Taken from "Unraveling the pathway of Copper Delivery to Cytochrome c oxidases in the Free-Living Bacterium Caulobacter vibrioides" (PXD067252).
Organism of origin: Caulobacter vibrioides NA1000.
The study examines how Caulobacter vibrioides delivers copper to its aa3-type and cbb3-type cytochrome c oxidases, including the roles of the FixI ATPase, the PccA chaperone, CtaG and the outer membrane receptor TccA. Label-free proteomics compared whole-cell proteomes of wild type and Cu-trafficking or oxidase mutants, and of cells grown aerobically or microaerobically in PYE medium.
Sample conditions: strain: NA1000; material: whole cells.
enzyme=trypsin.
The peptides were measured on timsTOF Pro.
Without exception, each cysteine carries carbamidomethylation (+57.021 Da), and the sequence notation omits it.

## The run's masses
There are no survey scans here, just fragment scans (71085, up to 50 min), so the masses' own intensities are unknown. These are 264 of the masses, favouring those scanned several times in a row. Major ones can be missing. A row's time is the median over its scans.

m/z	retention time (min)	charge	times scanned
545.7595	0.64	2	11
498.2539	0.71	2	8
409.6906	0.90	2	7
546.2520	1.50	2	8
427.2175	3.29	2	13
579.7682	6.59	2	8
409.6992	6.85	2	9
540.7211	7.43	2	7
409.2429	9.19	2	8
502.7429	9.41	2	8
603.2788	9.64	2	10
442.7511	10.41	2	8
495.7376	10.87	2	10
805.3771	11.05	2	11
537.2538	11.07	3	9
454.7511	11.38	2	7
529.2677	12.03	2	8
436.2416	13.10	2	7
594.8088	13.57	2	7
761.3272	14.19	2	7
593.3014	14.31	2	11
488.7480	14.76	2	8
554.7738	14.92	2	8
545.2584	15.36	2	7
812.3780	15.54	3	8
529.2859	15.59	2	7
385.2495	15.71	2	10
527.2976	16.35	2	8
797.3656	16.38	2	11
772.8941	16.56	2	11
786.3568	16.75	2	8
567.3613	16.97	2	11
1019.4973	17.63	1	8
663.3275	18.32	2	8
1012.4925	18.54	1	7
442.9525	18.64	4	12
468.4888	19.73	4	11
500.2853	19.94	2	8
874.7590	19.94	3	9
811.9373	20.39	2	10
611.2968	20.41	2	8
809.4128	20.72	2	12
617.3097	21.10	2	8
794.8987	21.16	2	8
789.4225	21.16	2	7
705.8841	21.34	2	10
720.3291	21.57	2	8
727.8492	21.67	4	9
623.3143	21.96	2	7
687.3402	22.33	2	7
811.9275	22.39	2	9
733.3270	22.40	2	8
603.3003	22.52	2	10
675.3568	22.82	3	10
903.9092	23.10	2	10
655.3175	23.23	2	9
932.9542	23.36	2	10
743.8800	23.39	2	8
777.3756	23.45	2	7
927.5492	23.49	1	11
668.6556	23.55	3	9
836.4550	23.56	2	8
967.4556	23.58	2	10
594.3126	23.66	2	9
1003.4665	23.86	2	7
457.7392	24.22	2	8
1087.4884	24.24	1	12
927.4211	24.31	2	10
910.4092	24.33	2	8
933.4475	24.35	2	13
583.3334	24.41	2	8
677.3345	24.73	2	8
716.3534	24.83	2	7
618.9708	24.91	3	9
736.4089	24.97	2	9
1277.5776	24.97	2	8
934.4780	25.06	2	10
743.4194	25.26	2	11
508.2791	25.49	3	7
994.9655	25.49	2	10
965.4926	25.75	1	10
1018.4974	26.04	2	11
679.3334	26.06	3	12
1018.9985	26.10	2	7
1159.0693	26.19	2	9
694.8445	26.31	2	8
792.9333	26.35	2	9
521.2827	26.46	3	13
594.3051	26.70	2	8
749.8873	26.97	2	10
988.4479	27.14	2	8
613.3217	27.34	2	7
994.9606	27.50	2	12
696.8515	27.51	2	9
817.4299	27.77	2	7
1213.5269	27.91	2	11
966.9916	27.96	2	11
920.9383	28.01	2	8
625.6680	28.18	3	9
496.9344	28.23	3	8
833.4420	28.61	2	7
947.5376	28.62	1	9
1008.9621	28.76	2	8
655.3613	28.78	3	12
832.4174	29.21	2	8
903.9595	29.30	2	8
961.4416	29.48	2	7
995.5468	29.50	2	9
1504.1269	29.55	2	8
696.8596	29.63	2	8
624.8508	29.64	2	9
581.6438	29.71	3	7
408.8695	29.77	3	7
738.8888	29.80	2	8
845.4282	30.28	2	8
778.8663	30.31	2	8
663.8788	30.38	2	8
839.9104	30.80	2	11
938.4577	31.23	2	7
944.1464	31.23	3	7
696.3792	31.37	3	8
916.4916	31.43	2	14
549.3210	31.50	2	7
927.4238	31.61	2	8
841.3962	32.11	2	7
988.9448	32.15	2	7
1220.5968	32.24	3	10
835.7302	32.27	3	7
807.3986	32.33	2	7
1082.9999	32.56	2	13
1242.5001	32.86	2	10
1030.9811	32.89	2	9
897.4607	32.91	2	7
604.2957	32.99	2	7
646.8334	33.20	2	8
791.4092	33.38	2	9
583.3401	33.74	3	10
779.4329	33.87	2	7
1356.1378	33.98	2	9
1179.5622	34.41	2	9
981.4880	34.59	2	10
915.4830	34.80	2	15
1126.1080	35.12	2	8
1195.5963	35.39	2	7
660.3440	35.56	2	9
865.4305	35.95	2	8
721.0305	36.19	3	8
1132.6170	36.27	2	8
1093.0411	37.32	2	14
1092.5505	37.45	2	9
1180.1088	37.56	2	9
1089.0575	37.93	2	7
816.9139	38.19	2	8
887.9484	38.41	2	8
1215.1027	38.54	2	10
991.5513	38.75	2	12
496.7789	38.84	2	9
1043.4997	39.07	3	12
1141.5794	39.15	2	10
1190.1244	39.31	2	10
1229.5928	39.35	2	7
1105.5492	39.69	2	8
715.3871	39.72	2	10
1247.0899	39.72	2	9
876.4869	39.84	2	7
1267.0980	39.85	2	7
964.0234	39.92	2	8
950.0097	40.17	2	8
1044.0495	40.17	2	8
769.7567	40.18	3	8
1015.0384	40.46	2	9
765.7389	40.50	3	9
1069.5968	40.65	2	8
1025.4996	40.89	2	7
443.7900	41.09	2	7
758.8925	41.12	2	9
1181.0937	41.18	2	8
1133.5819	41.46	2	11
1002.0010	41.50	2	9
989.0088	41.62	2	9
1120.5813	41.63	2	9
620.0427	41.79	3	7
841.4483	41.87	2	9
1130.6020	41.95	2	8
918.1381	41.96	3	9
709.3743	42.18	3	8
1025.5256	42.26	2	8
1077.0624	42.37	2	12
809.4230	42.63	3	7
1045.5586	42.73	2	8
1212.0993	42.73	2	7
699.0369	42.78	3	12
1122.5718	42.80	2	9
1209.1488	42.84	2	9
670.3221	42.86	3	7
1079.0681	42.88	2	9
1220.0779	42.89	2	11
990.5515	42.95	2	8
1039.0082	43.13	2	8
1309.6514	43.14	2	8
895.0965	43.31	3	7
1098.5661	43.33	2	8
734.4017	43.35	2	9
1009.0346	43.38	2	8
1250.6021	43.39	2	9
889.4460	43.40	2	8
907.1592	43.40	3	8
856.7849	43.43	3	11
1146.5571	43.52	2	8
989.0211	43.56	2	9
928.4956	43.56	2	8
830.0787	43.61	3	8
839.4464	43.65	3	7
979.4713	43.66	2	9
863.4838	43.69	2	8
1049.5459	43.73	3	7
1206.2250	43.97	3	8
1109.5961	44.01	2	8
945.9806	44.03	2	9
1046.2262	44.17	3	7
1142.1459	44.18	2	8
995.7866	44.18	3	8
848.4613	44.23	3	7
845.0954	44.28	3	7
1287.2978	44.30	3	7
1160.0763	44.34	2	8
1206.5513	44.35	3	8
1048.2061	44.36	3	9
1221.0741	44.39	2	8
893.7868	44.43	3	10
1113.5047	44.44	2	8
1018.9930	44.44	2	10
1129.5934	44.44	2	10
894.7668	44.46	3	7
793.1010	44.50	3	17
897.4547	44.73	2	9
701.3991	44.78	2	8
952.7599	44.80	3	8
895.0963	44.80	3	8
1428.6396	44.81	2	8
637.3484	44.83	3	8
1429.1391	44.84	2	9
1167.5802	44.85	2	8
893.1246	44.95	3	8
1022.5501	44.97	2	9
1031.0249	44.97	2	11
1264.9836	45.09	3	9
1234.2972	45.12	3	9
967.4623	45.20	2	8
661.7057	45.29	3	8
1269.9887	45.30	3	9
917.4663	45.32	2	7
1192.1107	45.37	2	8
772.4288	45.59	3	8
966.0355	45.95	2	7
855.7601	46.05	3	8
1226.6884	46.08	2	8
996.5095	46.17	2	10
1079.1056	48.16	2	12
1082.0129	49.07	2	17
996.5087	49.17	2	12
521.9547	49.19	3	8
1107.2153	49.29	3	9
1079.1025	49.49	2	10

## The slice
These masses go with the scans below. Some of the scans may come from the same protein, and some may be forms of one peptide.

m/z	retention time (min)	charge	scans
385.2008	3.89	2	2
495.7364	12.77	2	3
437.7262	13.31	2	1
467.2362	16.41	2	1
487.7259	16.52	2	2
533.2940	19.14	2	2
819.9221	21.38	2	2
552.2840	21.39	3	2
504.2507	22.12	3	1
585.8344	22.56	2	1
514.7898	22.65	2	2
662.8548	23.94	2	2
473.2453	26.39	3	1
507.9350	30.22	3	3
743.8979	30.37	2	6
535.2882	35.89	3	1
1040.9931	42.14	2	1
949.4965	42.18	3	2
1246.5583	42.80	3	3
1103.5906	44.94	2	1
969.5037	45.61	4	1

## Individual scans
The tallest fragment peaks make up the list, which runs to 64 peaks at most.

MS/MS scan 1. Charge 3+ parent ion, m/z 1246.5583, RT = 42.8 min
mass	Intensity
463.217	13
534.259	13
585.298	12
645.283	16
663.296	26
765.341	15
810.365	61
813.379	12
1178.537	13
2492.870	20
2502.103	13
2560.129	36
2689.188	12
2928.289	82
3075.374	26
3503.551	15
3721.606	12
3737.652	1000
Identified fragments: {"585.298": "y5", "2560.129": "y23", "2689.188": "y24", "2928.289": "y27", "3075.374": "y28", "3503.551": "y32", "463.217": "b4", "534.259": "b5", "663.296": "b6", "810.365": "b7", "1178.537": "b11", "645.283": "b6-H2O", "3737.652": "precursor"}
Best match: SFEVAEFPAAEPEEPAFAHDDYAIADGFEPESPR
Confidence in the match: 60%

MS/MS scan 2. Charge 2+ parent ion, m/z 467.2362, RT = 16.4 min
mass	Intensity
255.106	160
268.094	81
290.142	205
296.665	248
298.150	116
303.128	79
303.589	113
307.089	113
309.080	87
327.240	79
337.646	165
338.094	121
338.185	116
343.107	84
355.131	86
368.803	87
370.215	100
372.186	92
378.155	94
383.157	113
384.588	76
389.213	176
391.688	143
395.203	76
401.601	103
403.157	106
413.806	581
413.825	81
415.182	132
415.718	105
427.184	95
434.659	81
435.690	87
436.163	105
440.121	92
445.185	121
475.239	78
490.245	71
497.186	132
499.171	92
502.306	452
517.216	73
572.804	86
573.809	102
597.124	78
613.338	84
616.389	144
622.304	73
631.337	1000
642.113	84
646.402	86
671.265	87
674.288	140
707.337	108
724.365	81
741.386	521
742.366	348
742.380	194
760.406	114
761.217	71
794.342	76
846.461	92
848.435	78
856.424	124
Identified fragments: {"290.142": "y2", "389.213": "y3", "631.337": "y5", "303.128": "b3", "372.186": "y3-NH3", "613.338": "y5-H2O", "741.386": "y6-H2O", "742.380": "y6-NH3"}
Best match: SSQELVDR
Confidence in the match: 99%

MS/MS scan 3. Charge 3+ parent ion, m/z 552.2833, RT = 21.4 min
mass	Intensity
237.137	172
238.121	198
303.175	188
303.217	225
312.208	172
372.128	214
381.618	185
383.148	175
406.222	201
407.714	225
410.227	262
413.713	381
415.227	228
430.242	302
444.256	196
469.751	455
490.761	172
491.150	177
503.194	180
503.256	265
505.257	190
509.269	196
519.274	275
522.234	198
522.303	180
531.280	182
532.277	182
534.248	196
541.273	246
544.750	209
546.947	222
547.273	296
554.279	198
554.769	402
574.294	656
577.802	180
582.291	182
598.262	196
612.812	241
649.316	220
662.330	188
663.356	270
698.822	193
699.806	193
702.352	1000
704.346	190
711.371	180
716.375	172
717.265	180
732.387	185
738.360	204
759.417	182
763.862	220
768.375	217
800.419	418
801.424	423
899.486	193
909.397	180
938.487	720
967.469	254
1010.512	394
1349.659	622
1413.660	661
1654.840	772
Identified fragments: {"303.175": "y2", "503.256": "y4", "574.294": "y5", "702.352": "y6", "801.424": "y7", "938.487": "y8", "469.751": "y8++", "505.257": "y9++", "1413.660": "y13", "763.862": "y14++", "541.273": "b10++", "1349.659": "y13-CH4SO", "698.822": "y13-NH3++", "532.277": "b10-H2O++", "1654.840": "precursor"}
Best match: KLGEM[Oxidation]AAHVQAAEQR
Confidence in the match: 99%

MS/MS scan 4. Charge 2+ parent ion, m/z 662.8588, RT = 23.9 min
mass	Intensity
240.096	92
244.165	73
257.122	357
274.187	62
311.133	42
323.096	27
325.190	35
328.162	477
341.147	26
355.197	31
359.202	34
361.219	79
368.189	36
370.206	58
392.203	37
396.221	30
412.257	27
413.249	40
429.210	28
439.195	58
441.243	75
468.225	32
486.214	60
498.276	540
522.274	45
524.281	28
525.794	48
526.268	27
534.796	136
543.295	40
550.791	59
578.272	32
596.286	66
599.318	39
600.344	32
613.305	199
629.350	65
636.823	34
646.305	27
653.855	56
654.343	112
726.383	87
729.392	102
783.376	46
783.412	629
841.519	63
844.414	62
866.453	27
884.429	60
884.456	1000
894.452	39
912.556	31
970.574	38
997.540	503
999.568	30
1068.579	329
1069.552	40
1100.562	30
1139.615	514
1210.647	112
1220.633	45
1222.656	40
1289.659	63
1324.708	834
Identified fragments: {"274.187": "y2", "361.219": "y3", "498.276": "y4", "613.305": "y5", "726.383": "y6", "783.412": "y7", "392.203": "y7++", "884.456": "y8", "997.540": "y9", "1068.579": "y10", "534.796": "y10++", "1139.615": "y11", "1210.647": "y12", "257.122": "b3", "328.162": "b4", "441.243": "b5", "599.318": "b7", "526.268": "b11++", "596.286": "y5-NH3", "866.453": "y8-H2O", "525.794": "y10-H2O++", "240.096": "b3-NH3", "311.133": "b4-NH3", "524.281": "b6-H2O", "413.249": "a5", "653.855": "precursor-H2O++", "654.343": "precursor-NH3++", "439.195": "int(DHSV)"}
Best match: NAAAITGIDHSVR
Confidence in the match: 90%

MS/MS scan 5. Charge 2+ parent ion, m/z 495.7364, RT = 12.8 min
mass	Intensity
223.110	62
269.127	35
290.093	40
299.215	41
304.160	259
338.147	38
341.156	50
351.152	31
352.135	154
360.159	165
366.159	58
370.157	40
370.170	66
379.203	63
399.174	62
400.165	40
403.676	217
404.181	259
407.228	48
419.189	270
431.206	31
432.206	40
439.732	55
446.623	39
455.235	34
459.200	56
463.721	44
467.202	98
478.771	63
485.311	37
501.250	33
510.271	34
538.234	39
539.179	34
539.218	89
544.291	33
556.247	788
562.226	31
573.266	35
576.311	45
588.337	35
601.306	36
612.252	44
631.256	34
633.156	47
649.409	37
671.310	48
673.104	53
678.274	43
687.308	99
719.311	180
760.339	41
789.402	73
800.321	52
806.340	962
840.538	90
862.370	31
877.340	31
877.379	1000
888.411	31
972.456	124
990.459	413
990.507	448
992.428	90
Identified fragments: {"304.160": "y2", "419.189": "y3", "556.247": "y4", "719.311": "y5", "360.159": "y5++", "806.340": "y6", "403.676": "y6++", "877.379": "y7", "687.308": "b6", "538.234": "y4-H2O", "539.218": "y4-NH3", "351.152": "y5-H2O++", "990.459": "precursor", "459.200": "int(ASYH)"}
Best match: LASYHDER
Confidence in the match: 99%

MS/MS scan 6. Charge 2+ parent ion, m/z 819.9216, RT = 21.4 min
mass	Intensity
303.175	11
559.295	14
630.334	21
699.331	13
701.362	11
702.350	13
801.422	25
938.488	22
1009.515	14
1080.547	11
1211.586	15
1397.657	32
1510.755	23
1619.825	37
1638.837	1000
Compared with scan 3, this peptide measures about 16.00 Da lighter. The peaks in common include that scan's y2, y6, y7 and y8. Shifted by that mass: that scan's y13 to 1397.657.
Identified fragments: {"303.175": "y2", "702.350": "y6", "801.422": "y7", "938.488": "y8", "1009.515": "y9", "1080.547": "y10", "1211.586": "y11", "1397.657": "y13", "699.331": "y13++", "1510.755": "y14", "559.295": "b5", "630.334": "b6", "701.362": "b7", "1638.837": "precursor"}
Best match: KLGEMAAHVQAAEQR
Confidence in the match: 99%

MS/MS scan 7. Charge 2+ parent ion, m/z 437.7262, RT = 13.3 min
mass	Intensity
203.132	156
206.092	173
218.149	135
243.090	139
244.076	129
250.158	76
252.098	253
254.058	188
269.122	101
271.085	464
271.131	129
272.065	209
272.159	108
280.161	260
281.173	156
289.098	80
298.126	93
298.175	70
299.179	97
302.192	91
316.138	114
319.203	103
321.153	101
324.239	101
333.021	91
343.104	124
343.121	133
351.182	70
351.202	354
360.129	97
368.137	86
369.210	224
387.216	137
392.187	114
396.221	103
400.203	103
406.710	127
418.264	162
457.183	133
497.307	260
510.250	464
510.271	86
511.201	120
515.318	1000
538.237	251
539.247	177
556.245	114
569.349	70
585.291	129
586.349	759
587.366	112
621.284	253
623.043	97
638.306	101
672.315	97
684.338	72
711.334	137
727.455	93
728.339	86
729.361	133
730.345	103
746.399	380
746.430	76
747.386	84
Identified fragments: {"218.149": "y2", "319.203": "y3", "418.264": "y4", "515.318": "y5", "586.349": "y6", "746.399": "y7", "289.098": "b2", "360.129": "b3", "457.183": "b4", "556.245": "b5", "728.339": "b7", "497.307": "y5-H2O", "729.361": "y7-NH3", "271.085": "b2-H2O", "272.065": "b2-NH3", "343.104": "b3-NH3", "538.237": "b5-H2O", "272.159": "int(VTA)", "298.175": "int(PVT)", "369.210": "int(APVT)"}
Best match: QCAPVTAK
Confidence in the match: 99%

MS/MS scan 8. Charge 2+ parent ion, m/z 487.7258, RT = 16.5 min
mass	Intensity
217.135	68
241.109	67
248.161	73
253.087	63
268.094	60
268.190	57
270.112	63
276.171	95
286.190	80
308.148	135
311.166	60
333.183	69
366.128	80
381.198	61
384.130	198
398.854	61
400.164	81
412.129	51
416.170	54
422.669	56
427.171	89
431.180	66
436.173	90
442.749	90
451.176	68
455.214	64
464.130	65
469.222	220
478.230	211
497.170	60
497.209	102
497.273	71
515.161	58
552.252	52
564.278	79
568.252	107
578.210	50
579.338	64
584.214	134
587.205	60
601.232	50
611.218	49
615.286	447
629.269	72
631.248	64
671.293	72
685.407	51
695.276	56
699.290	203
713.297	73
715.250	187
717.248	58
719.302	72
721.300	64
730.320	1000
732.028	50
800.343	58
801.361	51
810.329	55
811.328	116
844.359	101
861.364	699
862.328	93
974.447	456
Identified fragments: {"478.230": "y4", "615.286": "y5", "308.148": "y5++", "730.320": "y6", "861.364": "y7", "431.180": "y7++", "497.209": "b4", "699.290": "b6", "713.297": "y6-NH3", "422.669": "y7-NH3++", "810.329": "b7-H2O", "217.135": "a2", "469.222": "a4", "671.293": "a6", "384.130": "int(MDH)"}
Best match: LMDHMAEK
Confidence in the match: 99%

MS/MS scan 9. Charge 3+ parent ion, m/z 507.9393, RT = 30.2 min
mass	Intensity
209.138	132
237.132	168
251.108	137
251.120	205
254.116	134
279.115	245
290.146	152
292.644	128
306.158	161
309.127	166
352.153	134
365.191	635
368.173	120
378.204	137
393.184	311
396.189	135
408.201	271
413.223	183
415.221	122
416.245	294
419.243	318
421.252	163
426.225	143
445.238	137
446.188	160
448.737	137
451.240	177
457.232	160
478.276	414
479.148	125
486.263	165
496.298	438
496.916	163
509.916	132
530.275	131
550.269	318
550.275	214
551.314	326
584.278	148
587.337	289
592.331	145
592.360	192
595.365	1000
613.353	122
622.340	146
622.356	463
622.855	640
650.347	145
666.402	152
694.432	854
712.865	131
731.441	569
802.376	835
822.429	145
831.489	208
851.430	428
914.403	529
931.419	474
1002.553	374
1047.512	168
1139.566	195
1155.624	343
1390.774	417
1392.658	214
Identified fragments: {"496.298": "y4", "595.365": "y5", "694.432": "y6", "831.489": "y7", "416.245": "y7++", "1002.553": "y9", "551.314": "y10++", "622.356": "y12++", "1390.774": "y13", "279.115": "b2", "1155.624": "y11-NH3", "251.120": "a2", "290.146": "int(FAA)", "309.127": "int(GNH)", "421.252": "int(VALH)", "622.855": "y12++ M+1"}
Best match: MFAAVGNHVVALHR
Confidence in the match: 99%

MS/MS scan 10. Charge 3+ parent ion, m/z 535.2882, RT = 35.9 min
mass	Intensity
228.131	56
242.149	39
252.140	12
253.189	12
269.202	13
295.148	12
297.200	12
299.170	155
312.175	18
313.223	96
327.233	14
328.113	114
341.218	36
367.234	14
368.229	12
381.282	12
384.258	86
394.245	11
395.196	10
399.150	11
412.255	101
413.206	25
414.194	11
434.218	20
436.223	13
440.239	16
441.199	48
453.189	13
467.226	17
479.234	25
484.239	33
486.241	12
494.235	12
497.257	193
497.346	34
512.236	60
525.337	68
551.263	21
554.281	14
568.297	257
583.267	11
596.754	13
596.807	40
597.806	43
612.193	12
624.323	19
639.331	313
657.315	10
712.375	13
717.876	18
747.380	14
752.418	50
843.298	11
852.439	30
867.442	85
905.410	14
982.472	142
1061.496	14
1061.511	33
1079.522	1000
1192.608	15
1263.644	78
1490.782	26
Identified fragments: {"312.175": "y2", "440.239": "y3", "497.257": "y4", "568.297": "y5", "639.331": "y6", "752.418": "y7", "867.442": "y8", "434.218": "y8++", "982.472": "y9", "1079.522": "y10", "1192.608": "y11", "596.807": "y11++", "1263.644": "y12", "1490.782": "y15", "228.131": "b3", "341.218": "b4", "412.255": "b5", "525.337": "b6", "852.439": "b9", "295.148": "y2-NH3", "551.263": "y5-NH3", "1061.511": "y10-H2O", "394.245": "b5-H2O", "313.223": "a4", "384.258": "a5", "497.346": "a6", "242.149": "int(GIA)", "299.170": "int(GGIA)", "328.113": "int(PDD)", "441.199": "int(LPDD)", "512.236": "int(PDDLA)"}
Best match: IGGIALPDDLAAGQHR
Confidence in the match: 99%

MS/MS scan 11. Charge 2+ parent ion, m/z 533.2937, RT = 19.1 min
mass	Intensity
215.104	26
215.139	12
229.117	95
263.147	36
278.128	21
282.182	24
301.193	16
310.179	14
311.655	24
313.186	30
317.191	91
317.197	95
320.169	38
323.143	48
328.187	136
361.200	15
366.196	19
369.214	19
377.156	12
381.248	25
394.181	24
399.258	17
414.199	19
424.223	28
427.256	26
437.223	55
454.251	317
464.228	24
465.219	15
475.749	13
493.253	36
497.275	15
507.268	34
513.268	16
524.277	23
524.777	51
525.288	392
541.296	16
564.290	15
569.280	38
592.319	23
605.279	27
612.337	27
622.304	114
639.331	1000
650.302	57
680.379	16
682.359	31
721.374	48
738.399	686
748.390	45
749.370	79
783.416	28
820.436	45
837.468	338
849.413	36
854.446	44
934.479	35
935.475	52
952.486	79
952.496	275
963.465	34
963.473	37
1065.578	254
Identified fragments: {"317.191": "y3", "454.251": "y4", "525.288": "y5", "263.147": "y5++", "639.331": "y6", "320.169": "y6++", "738.399": "y7", "837.468": "y8", "952.496": "y9", "229.117": "b2", "328.187": "b3", "427.256": "b4", "541.296": "b5", "612.337": "b6", "820.436": "b8", "437.223": "y4-NH3", "622.304": "y6-NH3", "311.655": "y6-NH3++", "721.374": "y7-NH3", "934.479": "y9-H2O", "935.475": "y9-NH3", "310.179": "b3-H2O", "524.277": "b5-NH3", "366.196": "b7-H2O++", "399.258": "a4", "524.777": "precursor-NH3++", "1065.578": "precursor", "215.104": "int(DV)", "313.186": "int(VVN)", "394.181": "int(NAHA)"}
Best match: LDVVNAHAAR
Confidence in the match: 99%

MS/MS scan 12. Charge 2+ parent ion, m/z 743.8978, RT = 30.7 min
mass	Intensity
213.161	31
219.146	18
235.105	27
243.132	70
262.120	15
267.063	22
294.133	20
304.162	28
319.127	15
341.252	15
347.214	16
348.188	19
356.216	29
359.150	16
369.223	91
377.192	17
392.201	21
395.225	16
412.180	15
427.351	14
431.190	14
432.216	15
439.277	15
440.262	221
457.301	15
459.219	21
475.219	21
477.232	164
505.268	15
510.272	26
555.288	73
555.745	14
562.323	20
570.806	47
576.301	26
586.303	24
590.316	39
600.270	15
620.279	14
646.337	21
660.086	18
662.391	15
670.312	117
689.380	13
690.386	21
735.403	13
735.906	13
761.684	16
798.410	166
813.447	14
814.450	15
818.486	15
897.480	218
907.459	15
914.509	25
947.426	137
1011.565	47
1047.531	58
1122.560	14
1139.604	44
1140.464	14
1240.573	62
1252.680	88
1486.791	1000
Identified fragments: {"369.223": "y3", "440.262": "y4", "555.288": "y5", "670.312": "y6", "798.410": "y7", "897.480": "y8", "1139.604": "y10", "1252.680": "y11", "235.105": "b2", "348.188": "b3", "477.232": "b4", "590.316": "b5", "689.380": "b6", "1047.531": "b9", "1122.560": "y10-NH3", "459.219": "b4-H2O", "914.509": "b8-H2O", "562.323": "a5", "1486.791": "precursor", "341.252": "int(IVK)", "356.216": "int(LEI)"}
Best match: AYLEIVKDDAPPR
Confidence in the match: 99%

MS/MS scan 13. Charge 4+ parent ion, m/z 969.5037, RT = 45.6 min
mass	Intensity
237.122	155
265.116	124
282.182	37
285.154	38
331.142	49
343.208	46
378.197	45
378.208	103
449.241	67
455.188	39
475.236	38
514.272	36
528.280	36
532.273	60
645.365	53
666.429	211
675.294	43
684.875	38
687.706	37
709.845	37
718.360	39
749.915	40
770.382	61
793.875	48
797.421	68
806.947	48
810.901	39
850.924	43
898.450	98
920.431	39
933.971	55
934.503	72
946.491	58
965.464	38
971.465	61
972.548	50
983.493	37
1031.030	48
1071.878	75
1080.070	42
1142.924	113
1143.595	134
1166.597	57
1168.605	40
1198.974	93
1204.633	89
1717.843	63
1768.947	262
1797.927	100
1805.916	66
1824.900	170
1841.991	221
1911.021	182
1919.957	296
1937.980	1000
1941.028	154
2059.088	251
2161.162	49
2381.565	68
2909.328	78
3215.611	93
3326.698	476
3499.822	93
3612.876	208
Identified fragments: {"343.208": "y3", "666.429": "y6", "749.915": "y13++", "2059.088": "y19", "1142.924": "y32+++", "1166.597": "y33+++", "1805.916": "y34++", "265.116": "b2", "378.208": "b3", "449.241": "b4", "934.503": "b8", "1717.843": "b16", "532.273": "b5-H2O", "645.365": "b6-H2O", "850.924": "b16-NH3++", "3612.876": "b34-NH3", "237.122": "a2", "282.182": "int(LPA)", "285.154": "int(LNG)"}
Best match: TYLATLDRPLNGSEGEVFAAGTLMLDSEEKPLLPAR
Confidence in the match: 90%

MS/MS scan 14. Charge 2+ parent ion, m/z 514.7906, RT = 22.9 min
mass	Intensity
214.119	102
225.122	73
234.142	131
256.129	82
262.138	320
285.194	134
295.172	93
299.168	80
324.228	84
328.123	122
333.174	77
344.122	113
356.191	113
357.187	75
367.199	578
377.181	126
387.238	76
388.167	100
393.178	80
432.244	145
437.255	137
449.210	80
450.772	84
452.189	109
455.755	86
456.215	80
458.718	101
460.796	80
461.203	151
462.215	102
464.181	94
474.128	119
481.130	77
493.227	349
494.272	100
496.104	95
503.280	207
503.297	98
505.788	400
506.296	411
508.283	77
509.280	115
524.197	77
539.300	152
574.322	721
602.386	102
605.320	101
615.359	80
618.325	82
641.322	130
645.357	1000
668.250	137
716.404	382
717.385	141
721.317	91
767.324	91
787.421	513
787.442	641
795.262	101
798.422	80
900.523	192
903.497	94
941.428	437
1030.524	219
Identified fragments: {"262.138": "y2", "333.174": "y3", "432.244": "y4", "503.280": "y5", "574.322": "y6", "645.357": "y7", "716.404": "y8", "787.421": "y9", "900.523": "y10", "225.122": "b2-NH3", "295.172": "b3-H2O", "367.199": "b4-NH3", "437.255": "b5-H2O", "508.283": "b6-H2O", "509.280": "b6-NH3", "285.194": "a3", "505.788": "precursor-H2O++", "214.119": "int(AAA)"}
Best match: QLAAAAAVADK
Confidence in the match: 99%

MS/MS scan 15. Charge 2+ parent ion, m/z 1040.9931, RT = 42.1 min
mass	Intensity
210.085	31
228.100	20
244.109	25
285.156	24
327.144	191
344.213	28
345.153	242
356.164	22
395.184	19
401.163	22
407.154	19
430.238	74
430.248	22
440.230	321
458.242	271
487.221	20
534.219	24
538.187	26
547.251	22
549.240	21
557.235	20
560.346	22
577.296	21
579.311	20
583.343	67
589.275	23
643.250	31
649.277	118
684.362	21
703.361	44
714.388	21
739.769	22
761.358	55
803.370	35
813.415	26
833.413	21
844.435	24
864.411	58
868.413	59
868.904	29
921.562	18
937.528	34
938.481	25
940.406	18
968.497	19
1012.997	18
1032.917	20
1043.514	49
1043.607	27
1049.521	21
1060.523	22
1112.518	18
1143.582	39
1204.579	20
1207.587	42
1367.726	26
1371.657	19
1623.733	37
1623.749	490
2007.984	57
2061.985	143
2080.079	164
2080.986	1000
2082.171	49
Identified fragments: {"649.277": "y6", "1049.521": "y10", "1207.587": "y12", "1623.749": "y16", "868.904": "y17++", "244.109": "b2", "345.153": "b3", "458.242": "b4", "803.370": "y16-H2O++", "327.144": "b3-H2O", "440.230": "b4-H2O", "684.362": "b6-H2O", "430.248": "a4", "2080.986": "precursor", "407.154": "int(FGDS)"}
Best match: GWTIPFGDSASVTITDDNGK
Confidence in the match: 90%

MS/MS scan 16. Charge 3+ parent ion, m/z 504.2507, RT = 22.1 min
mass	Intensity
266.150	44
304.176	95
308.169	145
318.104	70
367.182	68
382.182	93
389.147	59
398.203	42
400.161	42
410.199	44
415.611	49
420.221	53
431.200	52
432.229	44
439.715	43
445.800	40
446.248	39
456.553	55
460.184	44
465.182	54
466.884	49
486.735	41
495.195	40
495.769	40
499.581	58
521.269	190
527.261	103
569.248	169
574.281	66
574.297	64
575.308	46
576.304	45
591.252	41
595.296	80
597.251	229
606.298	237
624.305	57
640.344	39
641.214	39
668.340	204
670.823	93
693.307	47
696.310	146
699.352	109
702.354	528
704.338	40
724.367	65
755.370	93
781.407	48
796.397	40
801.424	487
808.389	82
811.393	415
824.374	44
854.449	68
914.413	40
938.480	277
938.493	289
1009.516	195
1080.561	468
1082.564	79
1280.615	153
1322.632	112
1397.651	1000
Relative to scan 6, this peptide measures about 128.10 Da lighter. Shared peaks include scan 6's y6, y7, y8, y9, y10 and y13. Moved by the same mass: scan 6's b5 to 431.200 (b4 here).
Identified fragments: {"574.297": "y5", "702.354": "y6", "801.424": "y7", "938.480": "y8", "1009.516": "y9", "1080.561": "y10", "606.298": "y11++", "670.823": "y12++", "1397.651": "y13", "431.200": "b4", "1322.632": "y12-H2O", "389.147": "int(GEMA)"}
Best match: LGEMAAHVQAAEQR
Confidence in the match: 99%

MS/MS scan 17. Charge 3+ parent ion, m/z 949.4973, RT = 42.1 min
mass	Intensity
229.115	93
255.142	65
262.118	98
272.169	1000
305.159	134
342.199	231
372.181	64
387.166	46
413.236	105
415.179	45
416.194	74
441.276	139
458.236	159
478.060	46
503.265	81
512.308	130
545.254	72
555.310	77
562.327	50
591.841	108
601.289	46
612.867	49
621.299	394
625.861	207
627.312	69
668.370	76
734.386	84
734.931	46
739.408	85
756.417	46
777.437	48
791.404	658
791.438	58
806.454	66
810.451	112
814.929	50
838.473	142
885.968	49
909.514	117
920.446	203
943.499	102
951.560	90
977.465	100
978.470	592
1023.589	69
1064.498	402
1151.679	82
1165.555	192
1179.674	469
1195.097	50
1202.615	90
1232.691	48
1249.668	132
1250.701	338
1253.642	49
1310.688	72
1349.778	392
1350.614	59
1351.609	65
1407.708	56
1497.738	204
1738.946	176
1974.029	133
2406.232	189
Identified fragments: {"272.169": "y2", "458.236": "y4", "621.299": "y5", "734.386": "y6", "791.404": "y7", "920.446": "y8", "977.465": "y9", "1064.498": "y10", "1165.555": "y11", "1350.614": "y14", "2406.232": "y24", "229.115": "b2", "342.199": "b3", "441.276": "b4", "512.308": "b5", "1179.674": "b11", "1250.701": "b12", "625.861": "b12++", "1349.778": "b13", "777.437": "b15++", "255.142": "y2-NH3", "1195.097": "y24-NH3++", "1232.691": "b12-H2O", "1151.679": "a11", "943.499": "precursor-H2O+++", "262.118": "int(FGG)", "413.236": "int(ELVA)", "1351.609": "y14 M+1"}
Best match: VELVASDRPVIAVFGGATSGEGLYADPR
Confidence in the match: 99%

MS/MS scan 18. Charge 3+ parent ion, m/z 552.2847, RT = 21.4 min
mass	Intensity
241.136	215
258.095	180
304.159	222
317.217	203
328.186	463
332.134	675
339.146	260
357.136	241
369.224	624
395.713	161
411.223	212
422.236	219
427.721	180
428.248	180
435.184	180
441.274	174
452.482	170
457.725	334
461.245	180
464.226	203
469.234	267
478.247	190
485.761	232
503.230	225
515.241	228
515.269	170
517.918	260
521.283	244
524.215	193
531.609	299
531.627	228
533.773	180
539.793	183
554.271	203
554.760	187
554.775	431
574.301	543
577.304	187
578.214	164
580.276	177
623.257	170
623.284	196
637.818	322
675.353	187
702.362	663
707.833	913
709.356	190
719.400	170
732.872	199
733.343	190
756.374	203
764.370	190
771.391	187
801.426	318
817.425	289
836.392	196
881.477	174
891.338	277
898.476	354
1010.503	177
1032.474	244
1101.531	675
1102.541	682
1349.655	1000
The same precursor as scan 3 and at about the same time. The peaks in common include that scan's y5, y6 and y7.
Identified fragments: {"574.301": "y5", "702.362": "y6", "801.426": "y7", "428.248": "b4", "427.721": "b8++", "461.245": "y8-NH3++", "411.223": "b4-NH3", "836.392": "b8-H2O"}
Best match: KLGEM[Oxidation]AAHVQAAEQR
Confidence in the match: 90%

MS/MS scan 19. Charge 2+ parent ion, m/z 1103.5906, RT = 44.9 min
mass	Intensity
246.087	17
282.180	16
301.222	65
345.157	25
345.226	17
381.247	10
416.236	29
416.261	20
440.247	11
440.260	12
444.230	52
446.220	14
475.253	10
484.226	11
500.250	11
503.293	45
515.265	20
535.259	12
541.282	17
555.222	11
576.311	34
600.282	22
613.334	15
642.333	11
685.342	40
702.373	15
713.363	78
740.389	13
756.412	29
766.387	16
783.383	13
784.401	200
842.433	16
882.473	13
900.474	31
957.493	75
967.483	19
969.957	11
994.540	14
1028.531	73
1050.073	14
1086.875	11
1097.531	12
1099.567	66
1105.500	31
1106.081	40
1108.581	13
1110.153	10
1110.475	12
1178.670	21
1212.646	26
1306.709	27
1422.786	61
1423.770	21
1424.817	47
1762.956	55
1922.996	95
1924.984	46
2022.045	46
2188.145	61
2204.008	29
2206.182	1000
Identified fragments: {"345.226": "y3", "416.261": "y4", "503.293": "y5", "900.474": "y9", "957.493": "y10", "1028.531": "y11", "1099.567": "y12", "1212.646": "y13", "1422.786": "y15", "1762.956": "y19", "1922.996": "y20", "2022.045": "y21", "444.230": "b4", "541.282": "b5", "642.333": "b6", "713.363": "b7", "784.401": "b8", "994.540": "b10", "1178.670": "b12", "1306.709": "b14", "882.473": "y9-H2O", "766.387": "b8-H2O", "416.236": "a4", "756.412": "a8", "2206.182": "precursor", "282.180": "int(APL)", "345.157": "int(WSA)"}
Best match: ALVCPTAAPLLAAGPGGWSAGLR
Confidence in the match: 99%

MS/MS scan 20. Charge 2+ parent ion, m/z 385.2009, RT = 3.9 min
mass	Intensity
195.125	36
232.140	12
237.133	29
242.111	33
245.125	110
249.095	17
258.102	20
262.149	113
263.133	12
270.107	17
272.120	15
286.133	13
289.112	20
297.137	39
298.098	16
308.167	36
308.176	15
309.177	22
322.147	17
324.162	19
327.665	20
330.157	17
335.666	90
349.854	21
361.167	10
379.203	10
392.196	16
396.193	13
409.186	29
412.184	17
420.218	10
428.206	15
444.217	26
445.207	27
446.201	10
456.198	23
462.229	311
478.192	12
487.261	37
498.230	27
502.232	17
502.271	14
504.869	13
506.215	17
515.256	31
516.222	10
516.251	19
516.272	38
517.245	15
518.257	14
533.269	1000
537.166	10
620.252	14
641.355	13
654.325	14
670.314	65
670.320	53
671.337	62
Identified fragments: {"262.149": "y2", "462.229": "y4", "533.269": "y5", "670.320": "y6", "335.666": "y6++", "237.133": "b2", "308.176": "b3", "379.203": "b4", "245.125": "y2-NH3", "444.217": "y4-H2O", "445.207": "y4-NH3", "515.256": "y5-H2O", "516.251": "y5-NH3"}
Best match: VHAAESR
Confidence in the match: 99%

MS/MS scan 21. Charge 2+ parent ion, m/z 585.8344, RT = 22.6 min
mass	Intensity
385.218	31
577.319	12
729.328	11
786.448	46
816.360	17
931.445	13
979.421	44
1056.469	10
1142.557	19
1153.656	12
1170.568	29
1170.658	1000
Identified fragments: {"786.448": "y8", "385.218": "b3", "577.319": "precursor-NH3++", "1170.658": "precursor"}
Best match: LRDPGLSTVGR
Confidence in the match: 60%

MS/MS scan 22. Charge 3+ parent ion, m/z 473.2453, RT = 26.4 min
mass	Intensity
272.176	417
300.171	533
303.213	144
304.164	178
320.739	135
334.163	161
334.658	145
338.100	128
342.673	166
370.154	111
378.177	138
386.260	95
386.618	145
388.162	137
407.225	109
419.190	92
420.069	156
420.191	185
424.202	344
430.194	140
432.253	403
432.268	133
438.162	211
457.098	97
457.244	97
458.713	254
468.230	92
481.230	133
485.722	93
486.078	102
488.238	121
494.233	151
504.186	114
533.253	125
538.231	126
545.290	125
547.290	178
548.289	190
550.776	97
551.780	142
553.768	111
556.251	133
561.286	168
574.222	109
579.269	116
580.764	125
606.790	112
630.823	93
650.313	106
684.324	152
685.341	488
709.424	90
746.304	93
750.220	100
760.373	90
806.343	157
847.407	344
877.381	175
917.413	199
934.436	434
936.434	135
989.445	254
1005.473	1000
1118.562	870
Identified fragments: {"303.213": "y2", "432.253": "y3", "547.290": "y4", "342.673": "y5++", "847.407": "y6", "424.202": "y6++", "934.436": "y7", "1005.473": "y8", "1118.562": "y9", "300.171": "b2", "334.163": "y5-NH3++", "917.413": "y7-NH3", "458.713": "y7-H2O++", "494.233": "y8-H2O++", "550.776": "y9-H2O++", "272.176": "a2", "388.162": "int(SYH)"}
Best match: LWLASYHDERK
Confidence in the match: 99%

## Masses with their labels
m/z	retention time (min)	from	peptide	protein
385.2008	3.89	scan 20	VHAAESR	podJ
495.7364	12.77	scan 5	LASYHDER	Hypoxanthine-guanine phosphoribosyltransferase (A0A0H3CA25)
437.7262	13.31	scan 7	QCAPVTAK	DctA-YdbH superfamily protein (A0A0H3CCS4)
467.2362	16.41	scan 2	SSQELVDR	podJ
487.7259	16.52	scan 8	LMDHMAEK	DEAD-box ATP-dependent RNA helicase RhpA (A0A0H3C5T6)
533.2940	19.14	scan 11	LDVVNAHAAR	Pseudouridine synthase (A0A0H3C9F0)
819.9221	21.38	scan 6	KLGEMAAHVQAAEQR	podJ
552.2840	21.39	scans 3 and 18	KLGEM[Oxidation]AAHVQAAEQR	podJ
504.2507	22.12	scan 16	LGEMAAHVQAAEQR	podJ
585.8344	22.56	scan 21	LRDPGLSTVGR (uncertain)	Pseudouridine synthase (A0A0H3C9F0), if the peptide is right
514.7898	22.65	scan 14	QLAAAAAVADK	DEAD-box ATP-dependent RNA helicase RhpA (A0A0H3C5T6)
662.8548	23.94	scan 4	NAAAITGIDHSVR	podJ
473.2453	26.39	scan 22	LWLASYHDERK	Hypoxanthine-guanine phosphoribosyltransferase (A0A0H3CA25)
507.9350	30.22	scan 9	MFAAVGNHVVALHR	Pseudouridine synthase (A0A0H3C9F0)
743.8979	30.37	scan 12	AYLEIVKDDAPPR	podJ
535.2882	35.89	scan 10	IGGIALPDDLAAGQHR	Pseudouridine synthase (A0A0H3C9F0)
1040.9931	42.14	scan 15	GWTIPFGDSASVTITDDNGK	Pectin lyase-related protein (A0A0H3CDA9)
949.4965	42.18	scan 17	VELVASDRPVIAVFGGATSGEGLYADPR	Aminomethyltransferase family protein (A0A0H3C3H4)
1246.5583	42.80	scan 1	SFEVAEFPAAEPEEPAFAHDDYAIADGFEPESPR (uncertain)	podJ, if the peptide is right
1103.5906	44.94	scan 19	ALVCPTAAPLLAAGPGGWSAGLR	DctA-YdbH superfamily protein (A0A0H3CCS4)
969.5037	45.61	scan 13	TYLATLDRPLNGSEGEVFAAGTLMLDSEEKPLLPAR	Pseudouridine synthase (A0A0H3C9F0)

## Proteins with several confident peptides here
- Scans 2, 3, 4, 6, 12, 16, 18 and 20: 6 peptides of Localization factor PodJL (podJ, B8GXA0). These scans cover residues 60-72, 104-116, 302-316, 339-345 and 429-436 of its 974 residues. Scan 1 may belong here too.
- Scans 5 and 22: 2 peptides of Hypoxanthine-guanine phosphoribosyltransferase (CCNA_02297, A0A0H3CA25). These scans cover residues 84-94 of its 193 residues.
- Scans 7 and 19: 2 peptides of DctA-YdbH superfamily protein (CCNA_03665, A0A0H3CCS4). These scans cover residues 599-606 and 620-642 of its 1079 residues.
- Scans 8 and 14: 2 peptides of DEAD-box ATP-dependent RNA helicase RhpA (CCNA_00878, A0A0H3C5T6). These scans cover residues 136-143 and 378-388 of its 476 residues.
- Scans 9, 10, 11 and 13: 4 peptides of Pseudouridine synthase (CCNA_01915, A0A0H3C9F0). These scans cover residues 142-187, 201-214 and 217-232 of its 246 residues. Scan 21 may belong here too.